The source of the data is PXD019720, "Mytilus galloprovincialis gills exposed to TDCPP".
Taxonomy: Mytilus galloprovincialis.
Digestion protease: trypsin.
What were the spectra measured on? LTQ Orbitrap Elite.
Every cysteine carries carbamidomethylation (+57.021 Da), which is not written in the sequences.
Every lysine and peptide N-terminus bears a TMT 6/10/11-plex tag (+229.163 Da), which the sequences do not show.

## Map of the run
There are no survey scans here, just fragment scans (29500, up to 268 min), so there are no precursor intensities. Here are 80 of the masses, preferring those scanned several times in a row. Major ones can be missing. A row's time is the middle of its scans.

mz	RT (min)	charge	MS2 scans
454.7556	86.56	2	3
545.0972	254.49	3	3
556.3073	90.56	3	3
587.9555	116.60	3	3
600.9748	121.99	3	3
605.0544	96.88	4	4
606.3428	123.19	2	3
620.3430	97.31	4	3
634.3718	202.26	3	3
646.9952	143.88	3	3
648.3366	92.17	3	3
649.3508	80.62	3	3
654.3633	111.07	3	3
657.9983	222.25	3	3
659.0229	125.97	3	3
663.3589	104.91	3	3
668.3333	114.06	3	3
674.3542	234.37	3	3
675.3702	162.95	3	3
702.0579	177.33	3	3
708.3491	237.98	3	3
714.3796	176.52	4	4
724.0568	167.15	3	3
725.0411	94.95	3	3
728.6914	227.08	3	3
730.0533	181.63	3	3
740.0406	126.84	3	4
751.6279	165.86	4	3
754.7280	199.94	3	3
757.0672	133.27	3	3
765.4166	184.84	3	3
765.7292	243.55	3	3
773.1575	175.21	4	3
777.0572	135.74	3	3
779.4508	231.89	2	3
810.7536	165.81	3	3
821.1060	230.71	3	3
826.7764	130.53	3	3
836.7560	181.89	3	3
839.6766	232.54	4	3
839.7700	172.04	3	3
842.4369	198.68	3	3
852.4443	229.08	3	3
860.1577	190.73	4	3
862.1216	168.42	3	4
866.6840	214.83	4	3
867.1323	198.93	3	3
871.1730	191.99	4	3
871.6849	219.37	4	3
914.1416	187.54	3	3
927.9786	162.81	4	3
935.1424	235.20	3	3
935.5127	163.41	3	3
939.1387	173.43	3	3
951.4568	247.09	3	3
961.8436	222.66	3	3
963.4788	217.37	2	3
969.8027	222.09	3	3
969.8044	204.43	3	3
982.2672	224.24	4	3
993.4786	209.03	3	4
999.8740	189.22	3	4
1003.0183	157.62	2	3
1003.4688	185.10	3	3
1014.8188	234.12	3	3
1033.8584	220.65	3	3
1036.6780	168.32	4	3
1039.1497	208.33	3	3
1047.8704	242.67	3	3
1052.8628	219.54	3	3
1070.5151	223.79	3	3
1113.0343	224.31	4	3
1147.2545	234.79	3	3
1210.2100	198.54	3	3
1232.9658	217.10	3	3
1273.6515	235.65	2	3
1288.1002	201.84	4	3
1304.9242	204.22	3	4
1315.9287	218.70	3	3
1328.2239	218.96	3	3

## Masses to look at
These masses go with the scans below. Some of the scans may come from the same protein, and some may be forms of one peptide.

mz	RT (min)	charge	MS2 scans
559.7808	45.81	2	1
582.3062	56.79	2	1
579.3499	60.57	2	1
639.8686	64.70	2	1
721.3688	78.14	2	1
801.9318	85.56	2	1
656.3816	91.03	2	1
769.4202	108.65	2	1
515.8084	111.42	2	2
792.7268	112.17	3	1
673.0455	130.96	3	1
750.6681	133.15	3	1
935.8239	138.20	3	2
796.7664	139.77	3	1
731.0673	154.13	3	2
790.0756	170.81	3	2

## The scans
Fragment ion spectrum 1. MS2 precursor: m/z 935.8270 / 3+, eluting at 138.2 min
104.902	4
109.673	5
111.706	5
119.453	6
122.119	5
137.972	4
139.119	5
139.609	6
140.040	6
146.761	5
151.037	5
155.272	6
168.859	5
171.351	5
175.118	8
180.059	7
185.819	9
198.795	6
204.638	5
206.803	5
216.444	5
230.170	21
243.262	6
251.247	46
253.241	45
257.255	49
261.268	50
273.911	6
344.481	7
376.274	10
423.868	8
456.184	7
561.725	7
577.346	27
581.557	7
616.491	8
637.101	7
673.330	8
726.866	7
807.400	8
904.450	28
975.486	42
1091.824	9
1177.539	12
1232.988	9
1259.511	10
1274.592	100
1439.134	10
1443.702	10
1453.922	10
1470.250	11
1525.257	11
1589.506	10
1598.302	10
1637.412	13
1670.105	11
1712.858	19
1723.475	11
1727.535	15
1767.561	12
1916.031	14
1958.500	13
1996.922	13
Best match: EDKGTGVVTSVPSDAPDDFAALR (90%)
Protein: leucine--tRNA ligase (MGAL_10B060990, A0A8B6HAP3)
Peak assignments: 175.12 -> y1 +R, 577.35 -> y5, 807.40 -> y7 +DD, 904.45 -> y8 +P, 975.49 -> y9 +A, 1177.54 -> y11 +SD, 1274.59 -> y12 +P, 230.17 -> tag ion

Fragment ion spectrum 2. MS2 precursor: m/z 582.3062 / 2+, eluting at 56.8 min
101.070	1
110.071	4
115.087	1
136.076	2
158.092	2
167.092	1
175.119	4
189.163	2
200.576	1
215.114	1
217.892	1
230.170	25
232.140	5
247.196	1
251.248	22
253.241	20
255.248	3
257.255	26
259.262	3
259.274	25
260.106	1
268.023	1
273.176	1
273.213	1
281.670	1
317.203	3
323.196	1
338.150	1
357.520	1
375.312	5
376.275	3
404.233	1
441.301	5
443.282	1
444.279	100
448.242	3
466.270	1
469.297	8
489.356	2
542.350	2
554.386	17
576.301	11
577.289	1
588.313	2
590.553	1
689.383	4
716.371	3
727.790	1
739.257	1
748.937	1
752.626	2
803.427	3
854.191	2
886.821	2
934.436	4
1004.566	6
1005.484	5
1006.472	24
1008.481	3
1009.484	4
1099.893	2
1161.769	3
Best match: SMQLNEGR (90%)
Protein: Phosphoinositide phospholipase C (MGAL_10B076916, A0A8B6EKP0)
Peak assignments: 175.12 -> y1 +R, 232.14 -> y2 +G, 588.31 -> y5 +LNE, 716.37 -> y6 +Q, 317.20 -> b1 +S, 448.24 -> b2 +M, 576.30 -> b3 +Q, 689.38 -> b4 +L, 803.43 -> b5 +N, 158.09 -> y1-NH3, 215.11 -> y2-NH3, 101.07 -> immonium Q, 230.17 -> tag ion

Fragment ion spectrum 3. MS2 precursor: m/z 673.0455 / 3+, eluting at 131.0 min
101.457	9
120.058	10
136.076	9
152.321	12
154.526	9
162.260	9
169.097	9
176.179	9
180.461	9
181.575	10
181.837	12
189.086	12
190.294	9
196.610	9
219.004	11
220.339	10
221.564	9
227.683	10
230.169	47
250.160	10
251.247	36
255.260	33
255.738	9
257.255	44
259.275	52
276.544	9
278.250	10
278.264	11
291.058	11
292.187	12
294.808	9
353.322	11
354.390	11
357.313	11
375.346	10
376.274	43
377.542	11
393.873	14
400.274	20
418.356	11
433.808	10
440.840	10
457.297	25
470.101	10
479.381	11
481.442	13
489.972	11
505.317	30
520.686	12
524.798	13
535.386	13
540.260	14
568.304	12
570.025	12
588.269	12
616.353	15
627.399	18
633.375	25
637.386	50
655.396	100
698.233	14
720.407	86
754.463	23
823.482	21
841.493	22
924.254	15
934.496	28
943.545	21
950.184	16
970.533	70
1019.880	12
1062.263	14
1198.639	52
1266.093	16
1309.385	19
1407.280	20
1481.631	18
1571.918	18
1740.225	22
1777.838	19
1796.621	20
Best match: GLGPTVSEIDVSQEK (99%)
Protein: Isochorismatase-like domain-containing protein (MGAL_10B061133, A0A8B6F7A2)
Peak assignments: 376.27 -> y1 +K, 505.32 -> y2 +E, 633.38 -> y3 +Q, 720.41 -> y4 +S, 934.50 -> y6 +DV, 400.27 -> b2 +GL, 457.30 -> b3 +G, 655.40 -> b5 +PT, 754.46 -> b6 +V, 841.49 -> b7 +S, 970.53 -> b8 +E, 1198.64 -> b10 +ID, 616.35 -> y3-NH3, 637.39 -> b5-H2O, 823.48 -> b7-H2O, 627.40 -> a5, 230.17 -> tag ion

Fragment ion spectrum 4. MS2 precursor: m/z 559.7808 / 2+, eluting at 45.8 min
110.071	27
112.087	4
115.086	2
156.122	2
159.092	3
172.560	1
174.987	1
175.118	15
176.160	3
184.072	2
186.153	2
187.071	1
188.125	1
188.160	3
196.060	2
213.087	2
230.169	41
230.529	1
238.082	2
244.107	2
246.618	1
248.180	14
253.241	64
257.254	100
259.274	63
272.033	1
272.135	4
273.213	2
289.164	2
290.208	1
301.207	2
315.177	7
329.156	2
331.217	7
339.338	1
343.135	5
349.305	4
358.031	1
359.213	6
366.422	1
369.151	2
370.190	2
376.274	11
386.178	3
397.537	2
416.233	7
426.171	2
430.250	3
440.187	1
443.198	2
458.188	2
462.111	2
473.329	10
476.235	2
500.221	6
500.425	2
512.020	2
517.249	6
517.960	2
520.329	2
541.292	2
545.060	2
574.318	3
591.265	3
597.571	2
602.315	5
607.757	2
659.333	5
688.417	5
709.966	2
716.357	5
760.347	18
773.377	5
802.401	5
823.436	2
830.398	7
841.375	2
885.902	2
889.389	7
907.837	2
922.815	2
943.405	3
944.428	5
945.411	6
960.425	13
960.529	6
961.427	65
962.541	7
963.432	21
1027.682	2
Best match: EGWGGGGNR (99%)
Protein: Myosin I (MGAL_10B069192, A0A8B6C3L8)
Peak assignments: 175.12 -> y1 +R, 289.16 -> y2 +N, 517.25 -> y6, 760.35 -> y8 +GW, 359.21 -> b1 +E, 416.23 -> b2 +G, 602.32 -> b3 +W, 659.33 -> b4 +G, 716.36 -> b5 +G, 773.38 -> b6 +G, 830.40 -> b7 +G, 944.43 -> b8 +N, 272.14 -> y2-NH3, 329.16 -> y3-NH3, 386.18 -> y4-NH3, 443.20 -> y5-NH3, 500.22 -> y6-NH3, 331.22 -> a1, 574.32 -> a3, 802.40 -> a7, 112.09 -> immonium R-NH3, 159.09 -> immonium W, 230.17 -> tag ion

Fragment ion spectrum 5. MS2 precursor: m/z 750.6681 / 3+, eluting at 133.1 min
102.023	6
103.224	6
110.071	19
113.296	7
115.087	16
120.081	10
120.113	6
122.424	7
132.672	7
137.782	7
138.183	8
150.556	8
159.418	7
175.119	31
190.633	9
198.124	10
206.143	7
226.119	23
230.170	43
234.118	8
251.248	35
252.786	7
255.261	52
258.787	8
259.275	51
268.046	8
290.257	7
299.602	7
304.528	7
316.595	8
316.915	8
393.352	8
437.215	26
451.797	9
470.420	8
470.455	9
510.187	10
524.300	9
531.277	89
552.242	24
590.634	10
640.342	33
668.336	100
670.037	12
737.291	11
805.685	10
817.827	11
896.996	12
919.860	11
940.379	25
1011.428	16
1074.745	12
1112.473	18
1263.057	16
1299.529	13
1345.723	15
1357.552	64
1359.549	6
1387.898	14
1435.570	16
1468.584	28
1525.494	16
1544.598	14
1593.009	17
Best match: WDHPQMNTACLDDFDR (99%)
Protein: cAMP-dependent protein kinase (MGAL_10B009927, A0A8B6GI48)
Peak assignments: 175.12 -> y1 +R, 437.22 -> y3 +FD, 552.24 -> y4 +D, 940.38 -> y7 +CLD, 1011.43 -> y8 +A, 1112.47 -> y9 +T, 1357.55 -> y11 +MN, 531.28 -> b2 +WD, 668.34 -> b3 +H, 1468.58 -> y12-NH3, 640.34 -> a3, 198.12 -> int(PQ-CO), 226.12 -> int(PQ), 110.07 -> immonium H, 120.08 -> immonium F, 230.17 -> tag ion

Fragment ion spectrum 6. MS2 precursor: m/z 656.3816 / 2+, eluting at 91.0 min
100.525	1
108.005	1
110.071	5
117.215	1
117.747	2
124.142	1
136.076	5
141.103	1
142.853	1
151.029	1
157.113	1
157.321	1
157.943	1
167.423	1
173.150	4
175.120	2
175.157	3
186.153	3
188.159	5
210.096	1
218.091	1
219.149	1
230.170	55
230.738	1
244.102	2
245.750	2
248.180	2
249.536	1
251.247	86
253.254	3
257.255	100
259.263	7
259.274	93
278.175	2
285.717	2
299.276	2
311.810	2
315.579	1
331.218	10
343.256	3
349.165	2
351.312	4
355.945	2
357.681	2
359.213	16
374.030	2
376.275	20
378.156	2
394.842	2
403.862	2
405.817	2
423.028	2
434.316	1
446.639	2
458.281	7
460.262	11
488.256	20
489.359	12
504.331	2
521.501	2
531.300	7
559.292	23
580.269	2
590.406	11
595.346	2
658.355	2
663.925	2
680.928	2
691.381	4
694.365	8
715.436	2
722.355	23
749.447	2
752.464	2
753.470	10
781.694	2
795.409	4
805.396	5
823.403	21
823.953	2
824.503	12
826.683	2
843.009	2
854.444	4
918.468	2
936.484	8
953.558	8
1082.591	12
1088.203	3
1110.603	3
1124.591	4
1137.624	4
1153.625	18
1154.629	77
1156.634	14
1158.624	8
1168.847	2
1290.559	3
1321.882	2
Best match: EEAYTLK (99%)
Protein: Uncharacterized protein (MGAL_10B005756, A0A8B6H8R6)
Peak assignments: 376.28 -> y1 +K, 489.36 -> y2 +L, 590.41 -> y3 +T, 753.47 -> y4 +Y, 824.50 -> y5 +A, 953.56 -> y6 +E, 359.21 -> b1 +E, 488.26 -> b2 +E, 559.29 -> b3 +A, 722.36 -> b4 +Y, 823.40 -> b5 +T, 936.48 -> b6 +L, 805.40 -> b5-H2O, 918.47 -> b6-H2O, 331.22 -> a1, 460.26 -> a2, 531.30 -> a3, 795.41 -> a5, 136.08 -> immonium Y, 230.17 -> tag ion

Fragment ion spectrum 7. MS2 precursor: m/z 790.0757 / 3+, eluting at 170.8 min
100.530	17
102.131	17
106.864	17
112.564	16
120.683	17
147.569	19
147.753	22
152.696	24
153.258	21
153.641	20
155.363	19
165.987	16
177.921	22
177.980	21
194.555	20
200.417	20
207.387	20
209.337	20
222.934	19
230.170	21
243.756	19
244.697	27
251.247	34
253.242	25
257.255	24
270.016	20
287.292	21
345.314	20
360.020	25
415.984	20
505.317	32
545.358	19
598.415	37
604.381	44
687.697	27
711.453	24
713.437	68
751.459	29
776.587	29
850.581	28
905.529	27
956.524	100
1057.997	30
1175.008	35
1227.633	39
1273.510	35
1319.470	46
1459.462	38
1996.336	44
Best match: LALADAGDTMEDANFVEK (90%)
Protein: leucine--tRNA ligase (MGAL_10B060990, A0A8B6HAP3)
Peak assignments: 505.32 -> y2 +EK, 604.38 -> y3 +V, 751.46 -> y4 +F, 598.42 -> b4, 713.44 -> b5 +D, 956.52 -> b8 +AGD, 230.17 -> tag ion

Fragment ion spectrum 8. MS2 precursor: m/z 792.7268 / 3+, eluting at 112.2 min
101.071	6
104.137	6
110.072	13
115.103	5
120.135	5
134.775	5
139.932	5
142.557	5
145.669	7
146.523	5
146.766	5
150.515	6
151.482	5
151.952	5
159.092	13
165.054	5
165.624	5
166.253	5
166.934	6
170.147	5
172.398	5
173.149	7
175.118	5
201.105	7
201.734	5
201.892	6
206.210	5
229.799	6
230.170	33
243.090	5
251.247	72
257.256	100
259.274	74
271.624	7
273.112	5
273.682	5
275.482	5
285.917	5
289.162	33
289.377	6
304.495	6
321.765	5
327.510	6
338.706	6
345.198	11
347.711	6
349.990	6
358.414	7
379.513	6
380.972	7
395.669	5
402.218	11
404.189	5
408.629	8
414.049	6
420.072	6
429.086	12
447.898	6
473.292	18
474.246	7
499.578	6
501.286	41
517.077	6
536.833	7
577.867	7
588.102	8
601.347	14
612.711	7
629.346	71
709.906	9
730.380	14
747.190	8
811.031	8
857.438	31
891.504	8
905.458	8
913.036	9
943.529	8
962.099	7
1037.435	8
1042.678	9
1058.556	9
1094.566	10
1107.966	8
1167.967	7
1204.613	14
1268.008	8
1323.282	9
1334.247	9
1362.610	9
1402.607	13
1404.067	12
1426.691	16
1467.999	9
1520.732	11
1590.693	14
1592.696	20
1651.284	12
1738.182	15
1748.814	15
Best match: DGVQPMWEDDVNKDGGR (99%)
Protein: Translation initiation factor 4E (MGAL_10B077300, A0A8B6BYL3)
Peak assignments: 175.12 -> y1 +R, 289.16 -> y3 +GG, 404.19 -> y4 +D, 1204.61 -> y9, 345.20 -> b1 +D, 402.22 -> b2 +G, 501.29 -> b3 +V, 629.35 -> b4 +Q, 857.44 -> b6 +PM, 1402.61 -> b10, 473.29 -> a3, 601.35 -> a4, 101.07 -> immonium Q, 159.09 -> immonium W, 230.17 -> tag ion

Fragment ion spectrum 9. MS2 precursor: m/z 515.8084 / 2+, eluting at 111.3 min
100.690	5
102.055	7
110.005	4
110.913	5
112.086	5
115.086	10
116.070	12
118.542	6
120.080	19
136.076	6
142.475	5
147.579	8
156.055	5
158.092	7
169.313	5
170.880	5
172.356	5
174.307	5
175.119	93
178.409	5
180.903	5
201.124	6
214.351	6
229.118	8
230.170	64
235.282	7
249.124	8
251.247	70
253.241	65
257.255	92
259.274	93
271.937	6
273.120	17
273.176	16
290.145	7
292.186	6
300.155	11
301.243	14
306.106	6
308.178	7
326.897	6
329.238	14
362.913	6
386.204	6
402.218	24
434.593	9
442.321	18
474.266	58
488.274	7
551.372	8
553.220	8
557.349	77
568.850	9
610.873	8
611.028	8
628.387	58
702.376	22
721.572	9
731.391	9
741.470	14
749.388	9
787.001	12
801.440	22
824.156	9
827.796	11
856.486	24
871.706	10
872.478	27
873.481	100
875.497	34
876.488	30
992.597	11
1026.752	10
Best match: VLDALDR (50%); else VIDALDR (50%)
The I/L forms fit the peaks equally well.
Protein: RAVE complex protein Rav1 C-terminal domain-containing protein (MGAL_10B016077, A0A8B6D6F7)
Peak assignments for the leading candidate: 175.12 -> y1 +R, 290.15 -> y2 +D, 474.27 -> y4 +AL, 702.38 -> y6 +LD, 329.24 -> b1 +V, 442.32 -> b2 +L, 557.35 -> b3 +D, 628.39 -> b4 +A, 741.47 -> b5 +L, 158.09 -> y1-NH3, 273.12 -> y2-NH3, 386.20 -> y3-NH3, 301.24 -> a1, 300.16 -> int(LDA), 112.09 -> immonium R-NH3, 230.17 -> tag ion

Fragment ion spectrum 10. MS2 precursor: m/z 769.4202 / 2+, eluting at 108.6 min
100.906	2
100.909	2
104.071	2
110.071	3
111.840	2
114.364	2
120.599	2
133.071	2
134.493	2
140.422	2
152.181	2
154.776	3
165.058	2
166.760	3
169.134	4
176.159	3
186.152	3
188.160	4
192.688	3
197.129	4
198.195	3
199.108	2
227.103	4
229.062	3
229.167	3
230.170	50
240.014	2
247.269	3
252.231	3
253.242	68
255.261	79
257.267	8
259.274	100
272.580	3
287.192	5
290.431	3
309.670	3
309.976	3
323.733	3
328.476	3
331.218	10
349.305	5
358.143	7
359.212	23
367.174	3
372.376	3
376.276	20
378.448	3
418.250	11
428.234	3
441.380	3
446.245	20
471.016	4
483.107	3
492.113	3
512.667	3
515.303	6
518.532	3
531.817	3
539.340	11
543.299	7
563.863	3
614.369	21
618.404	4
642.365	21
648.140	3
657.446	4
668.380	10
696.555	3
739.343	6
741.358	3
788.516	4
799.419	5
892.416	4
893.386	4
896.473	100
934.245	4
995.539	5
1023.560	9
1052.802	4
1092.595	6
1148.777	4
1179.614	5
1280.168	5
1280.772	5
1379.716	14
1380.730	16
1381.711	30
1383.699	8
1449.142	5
Best match: ESPVPMEYK (99%)
Protein: MACPF domain-containing protein (MGAL_10B014296, A0A8B6BWZ8)
Peak assignments: 376.28 -> y1 +K, 539.34 -> y2 +Y, 668.38 -> y3 +E, 799.42 -> y4 +M, 896.47 -> y5 +P, 995.54 -> y6 +V, 1092.60 -> y7 +P, 1179.61 -> y8 +S, 359.21 -> b1 +E, 446.25 -> b2 +S, 543.30 -> b3 +P, 642.37 -> b4 +V, 428.23 -> b2-H2O, 331.22 -> a1, 418.25 -> a2, 515.30 -> a3, 614.37 -> a4, 358.14 -> int(PME), 230.17 -> tag ion

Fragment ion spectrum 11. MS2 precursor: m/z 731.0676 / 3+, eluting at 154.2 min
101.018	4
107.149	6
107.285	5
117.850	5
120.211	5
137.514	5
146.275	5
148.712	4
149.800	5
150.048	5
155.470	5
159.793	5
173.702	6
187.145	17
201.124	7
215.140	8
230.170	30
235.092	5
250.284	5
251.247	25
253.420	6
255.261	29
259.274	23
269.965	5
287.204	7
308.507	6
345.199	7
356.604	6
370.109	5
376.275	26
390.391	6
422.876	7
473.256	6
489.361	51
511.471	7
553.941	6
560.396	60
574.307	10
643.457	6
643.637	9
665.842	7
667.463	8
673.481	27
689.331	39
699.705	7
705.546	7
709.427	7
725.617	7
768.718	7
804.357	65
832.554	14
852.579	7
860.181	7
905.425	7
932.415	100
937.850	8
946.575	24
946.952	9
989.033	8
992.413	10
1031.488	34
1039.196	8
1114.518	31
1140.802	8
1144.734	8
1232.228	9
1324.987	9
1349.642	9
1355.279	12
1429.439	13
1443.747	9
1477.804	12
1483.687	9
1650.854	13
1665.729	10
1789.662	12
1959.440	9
Best match: DQTDDQVTIDSALAIK (99%)
Protein: Isocitrate dehydrogenase [NADP] (I1VYX4)
Peak assignments: 376.28 -> y1 +K, 489.36 -> y2 +I, 560.40 -> y3 +A, 673.48 -> y4 +L, 946.58 -> y7 +DSA, 345.20 -> b1 +D, 473.26 -> b2 +Q, 574.31 -> b3 +T, 689.33 -> b4 +D, 804.36 -> b5 +D, 932.42 -> b6 +Q, 1031.49 -> b7 +V, 1114.52 -> b8-H2O, 187.15 -> int(TI-CO), 201.12 -> int(VT), 215.14 -> int(TI), 230.17 -> tag ion

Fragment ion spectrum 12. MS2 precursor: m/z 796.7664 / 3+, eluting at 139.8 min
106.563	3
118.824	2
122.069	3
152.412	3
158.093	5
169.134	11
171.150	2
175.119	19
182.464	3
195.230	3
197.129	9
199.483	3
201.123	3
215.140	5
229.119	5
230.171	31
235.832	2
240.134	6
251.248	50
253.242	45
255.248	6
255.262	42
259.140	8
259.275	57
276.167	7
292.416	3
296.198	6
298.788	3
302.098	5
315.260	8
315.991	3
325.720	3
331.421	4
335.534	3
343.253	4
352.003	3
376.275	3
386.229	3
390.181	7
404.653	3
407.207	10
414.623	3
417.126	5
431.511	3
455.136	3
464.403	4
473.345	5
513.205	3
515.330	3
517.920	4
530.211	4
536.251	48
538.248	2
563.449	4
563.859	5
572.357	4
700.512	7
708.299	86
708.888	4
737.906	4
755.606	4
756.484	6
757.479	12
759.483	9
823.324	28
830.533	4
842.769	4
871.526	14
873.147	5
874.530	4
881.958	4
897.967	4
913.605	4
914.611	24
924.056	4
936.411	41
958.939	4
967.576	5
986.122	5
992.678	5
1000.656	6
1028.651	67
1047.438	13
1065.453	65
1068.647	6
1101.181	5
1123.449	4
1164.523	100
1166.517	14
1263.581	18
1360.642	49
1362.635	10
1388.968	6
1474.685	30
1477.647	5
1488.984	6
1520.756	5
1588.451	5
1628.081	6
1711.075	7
Best match: IKVDNPVVELDGDEMTR (99%)
Protein: Isocitrate dehydrogenase [NADP] (I1VYX4)
Peak assignments: 175.12 -> y1 +R, 276.17 -> y2 +T, 407.21 -> y3 +M, 536.25 -> y4 +E, 708.30 -> y6 +GD, 823.32 -> y7 +D, 936.41 -> y8 +L, 1065.45 -> y9 +E, 1164.52 -> y10 +V, 1263.58 -> y11 +V, 1360.64 -> y12 +P, 1474.69 -> y13 +N, 343.25 -> b1 +I, 700.51 -> b2 +K, 914.61 -> b4 +VD, 1028.65 -> b5 +N, 158.09 -> y1-NH3, 259.14 -> y2-NH3, 390.18 -> y3-NH3, 1047.44 -> y9-H2O, 315.26 -> a1, 1000.66 -> a5, 169.13 -> int(PV-CO), 197.13 -> int(PV), 201.12 -> int(VE-CO), 229.12 -> int(VE), 296.20 -> int(PVV), 302.10 -> int(GDE), 417.13 -> int(DGDE), 572.36 -> int(KVD), 230.17 -> tag ion

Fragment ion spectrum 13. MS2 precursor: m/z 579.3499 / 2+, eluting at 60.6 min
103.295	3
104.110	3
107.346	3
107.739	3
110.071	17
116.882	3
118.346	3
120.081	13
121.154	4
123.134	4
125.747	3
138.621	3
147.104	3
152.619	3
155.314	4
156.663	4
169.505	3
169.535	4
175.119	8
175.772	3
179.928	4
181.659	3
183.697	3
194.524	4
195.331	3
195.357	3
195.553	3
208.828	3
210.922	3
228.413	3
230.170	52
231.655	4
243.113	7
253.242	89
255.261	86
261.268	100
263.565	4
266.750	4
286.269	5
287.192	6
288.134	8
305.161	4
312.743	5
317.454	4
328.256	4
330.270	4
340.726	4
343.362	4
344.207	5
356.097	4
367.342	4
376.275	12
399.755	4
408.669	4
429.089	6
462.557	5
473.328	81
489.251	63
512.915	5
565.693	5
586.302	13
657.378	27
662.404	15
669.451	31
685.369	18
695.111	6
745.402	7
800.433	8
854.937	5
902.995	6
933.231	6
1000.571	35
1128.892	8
Best match: GSDPVPK (90%)
Protein: F-box protein 16 (MGAL_10B044427, A0A8B6E1B1)
Peak assignments: 376.28 -> y1 +K, 473.33 -> y2 +P, 669.45 -> y4 +PV, 287.19 -> b1 +G, 489.25 -> b3 +SD, 586.30 -> b4 +P, 685.37 -> b5 +V, 657.38 -> a5, 230.17 -> tag ion

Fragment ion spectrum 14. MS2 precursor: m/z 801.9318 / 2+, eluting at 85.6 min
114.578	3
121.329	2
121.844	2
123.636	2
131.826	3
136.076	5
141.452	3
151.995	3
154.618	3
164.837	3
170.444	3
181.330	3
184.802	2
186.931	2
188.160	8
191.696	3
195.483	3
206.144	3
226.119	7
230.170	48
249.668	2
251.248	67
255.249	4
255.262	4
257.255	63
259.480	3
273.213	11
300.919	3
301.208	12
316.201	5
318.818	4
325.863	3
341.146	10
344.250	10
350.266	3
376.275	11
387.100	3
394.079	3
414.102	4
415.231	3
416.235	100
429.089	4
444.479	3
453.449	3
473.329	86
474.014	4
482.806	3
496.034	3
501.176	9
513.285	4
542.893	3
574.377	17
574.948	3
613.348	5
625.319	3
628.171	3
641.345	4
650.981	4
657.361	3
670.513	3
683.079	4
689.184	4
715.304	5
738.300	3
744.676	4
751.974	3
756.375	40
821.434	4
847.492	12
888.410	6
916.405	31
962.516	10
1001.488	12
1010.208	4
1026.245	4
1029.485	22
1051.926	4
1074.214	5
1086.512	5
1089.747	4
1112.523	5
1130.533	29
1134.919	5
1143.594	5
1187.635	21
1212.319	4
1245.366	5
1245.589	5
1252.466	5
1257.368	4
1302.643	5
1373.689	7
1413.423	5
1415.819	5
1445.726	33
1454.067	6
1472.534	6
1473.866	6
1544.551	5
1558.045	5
Best match: ADPQDCITPK (99%)
Protein: Uncharacterized protein (MGAL_10B002075, A0A8B6DMK9)
Peak assignments: 376.28 -> y1 +K, 473.33 -> y2 +P, 574.38 -> y3 +T, 847.49 -> y5 +CI, 962.52 -> y6 +D, 1187.64 -> y8 +PQ, 1302.64 -> y9 +D, 301.21 -> b1 +A, 416.24 -> b2 +D, 513.29 -> b3 +P, 641.35 -> b4 +Q, 756.38 -> b5 +D, 916.41 -> b6 +C, 1029.49 -> b7 +I, 1130.53 -> b8 +T, 1112.52 -> b8-H2O, 273.21 -> a1, 613.35 -> a4, 888.41 -> a6, 1001.49 -> a7, 226.12 -> int(PQ), 341.15 -> int(DPQ), 501.18 -> int(PQDC), 230.17 -> tag ion

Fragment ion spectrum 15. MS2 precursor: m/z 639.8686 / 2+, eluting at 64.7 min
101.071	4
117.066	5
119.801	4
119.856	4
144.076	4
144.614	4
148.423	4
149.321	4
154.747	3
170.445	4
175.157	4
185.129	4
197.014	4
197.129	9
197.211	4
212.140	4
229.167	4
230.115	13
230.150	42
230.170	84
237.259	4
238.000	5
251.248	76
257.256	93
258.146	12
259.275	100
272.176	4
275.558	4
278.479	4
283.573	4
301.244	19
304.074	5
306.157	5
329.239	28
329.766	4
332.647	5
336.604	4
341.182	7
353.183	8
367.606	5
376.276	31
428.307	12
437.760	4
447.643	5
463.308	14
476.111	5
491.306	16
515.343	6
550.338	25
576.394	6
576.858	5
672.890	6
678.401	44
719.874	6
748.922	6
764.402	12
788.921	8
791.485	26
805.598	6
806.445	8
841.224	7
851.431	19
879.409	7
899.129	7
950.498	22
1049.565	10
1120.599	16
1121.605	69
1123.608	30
Best match: VVSASDDK (95%)
Protein: Serine-threonine kinase receptor-associated protein (MGAL_10B036126, A0A8B6CJ13)
Peak assignments: 376.28 -> y1 +K, 491.31 -> y2 +D, 764.40 -> y5 +ASD, 851.43 -> y6 +S, 950.50 -> y7 +V, 329.24 -> b1 +V, 428.31 -> b2 +V, 515.34 -> b3 +S, 301.24 -> a1, 230.17 -> tag ion

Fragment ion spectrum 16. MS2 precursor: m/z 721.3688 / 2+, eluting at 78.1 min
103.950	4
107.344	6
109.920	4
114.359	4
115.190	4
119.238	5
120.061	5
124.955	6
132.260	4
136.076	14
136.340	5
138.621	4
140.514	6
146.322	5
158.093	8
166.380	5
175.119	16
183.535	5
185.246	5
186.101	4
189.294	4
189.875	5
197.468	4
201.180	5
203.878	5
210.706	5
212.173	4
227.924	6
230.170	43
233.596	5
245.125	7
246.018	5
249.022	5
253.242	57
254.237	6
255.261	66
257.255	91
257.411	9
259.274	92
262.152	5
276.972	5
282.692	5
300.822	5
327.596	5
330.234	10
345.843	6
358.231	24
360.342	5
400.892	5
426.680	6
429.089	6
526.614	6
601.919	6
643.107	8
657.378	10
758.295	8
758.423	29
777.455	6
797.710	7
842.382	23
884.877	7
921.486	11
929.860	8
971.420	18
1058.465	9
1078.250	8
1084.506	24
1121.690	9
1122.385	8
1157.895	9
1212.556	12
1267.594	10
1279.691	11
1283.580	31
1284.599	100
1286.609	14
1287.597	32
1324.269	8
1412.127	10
Best match: QIEGTYQMSR (99%)
Protein: Syntaxin-binding protein 1 (MGAL_10B055939, A0A8B6D5V0)
Peak assignments: 175.12 -> y1 +R, 262.15 -> y2 +S, 842.38 -> y7, 971.42 -> y8 +E, 1084.51 -> y9 +I, 358.23 -> b1 +Q, 657.38 -> b4 +IEG, 758.42 -> b5 +T, 921.49 -> b6 +Y, 158.09 -> y1-NH3, 245.13 -> y2-NH3, 330.23 -> a1, 136.08 -> immonium Y, 230.17 -> tag ion

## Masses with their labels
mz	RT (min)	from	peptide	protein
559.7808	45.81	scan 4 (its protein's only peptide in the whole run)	EGWGGGGNR	Myosin I (A0A8B6C3L8) (rests on one peptide)
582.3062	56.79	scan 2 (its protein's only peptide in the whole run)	SMQLNEGR	Phosphoinositide phospholipase C (A0A8B6EKP0) (rests on one peptide)
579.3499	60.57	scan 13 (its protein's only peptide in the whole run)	GSDPVPK	F-box protein 16 (A0A8B6E1B1) (rests on one peptide)
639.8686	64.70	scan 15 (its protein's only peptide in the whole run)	VVSASDDK	Serine-threonine kinase receptor-associated protein (A0A8B6CJ13) (rests on one peptide)
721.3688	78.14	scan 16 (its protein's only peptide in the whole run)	QIEGTYQMSR	Syntaxin-binding protein 1 (A0A8B6D5V0) (rests on one peptide)
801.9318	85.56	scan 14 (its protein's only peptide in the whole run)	ADPQDCITPK	Uncharacterized protein (A0A8B6DMK9) (rests on one peptide)
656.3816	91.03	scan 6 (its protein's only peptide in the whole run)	EEAYTLK	Uncharacterized protein (A0A8B6H8R6) (rests on one peptide)
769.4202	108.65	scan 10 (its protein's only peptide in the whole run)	ESPVPMEYK	MACPF domain-containing protein (A0A8B6BWZ8) (rests on one peptide)
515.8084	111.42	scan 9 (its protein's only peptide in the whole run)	VLDALDR (I or L uncertain)	RAVE complex protein Rav1 C-terminal domain-containing protein (A0A8B6D6F7) (rests on one peptide)
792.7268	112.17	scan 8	DGVQPMWEDDVNKDGGR	Translation initiation factor 4E (A0A8B6BYL3)
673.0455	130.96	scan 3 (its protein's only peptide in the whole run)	GLGPTVSEIDVSQEK	Isochorismatase-like domain-containing protein (A0A8B6F7A2) (rests on one peptide)
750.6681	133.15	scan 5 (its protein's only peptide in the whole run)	WDHPQMNTACLDDFDR	cAMP-dependent protein kinase (A0A8B6GI48) (rests on one peptide)
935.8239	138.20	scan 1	EDKGTGVVTSVPSDAPDDFAALR	leucine--tRNA ligase (A0A8B6HAP3)
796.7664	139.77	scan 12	IKVDNPVVELDGDEMTR	Isocitrate dehydrogenase [NADP] (I1VYX4)
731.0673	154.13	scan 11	DQTDDQVTIDSALAIK	Isocitrate dehydrogenase [NADP] (I1VYX4)
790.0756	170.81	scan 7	LALADAGDTMEDANFVEK	leucine--tRNA ligase (A0A8B6HAP3)

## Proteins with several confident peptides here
- Scans 1 and 7: 2 peptides of leucine--tRNA ligase (MGAL_10B060990, A0A8B6HAP3). These scans cover residues 409-431 and 769-786 of its 1177 residues.
- Scans 11 and 12: 2 peptides of Isocitrate dehydrogenase [NADP] (I1VYX4). These scans cover residues 42-58 and 88-103 of its 448 residues.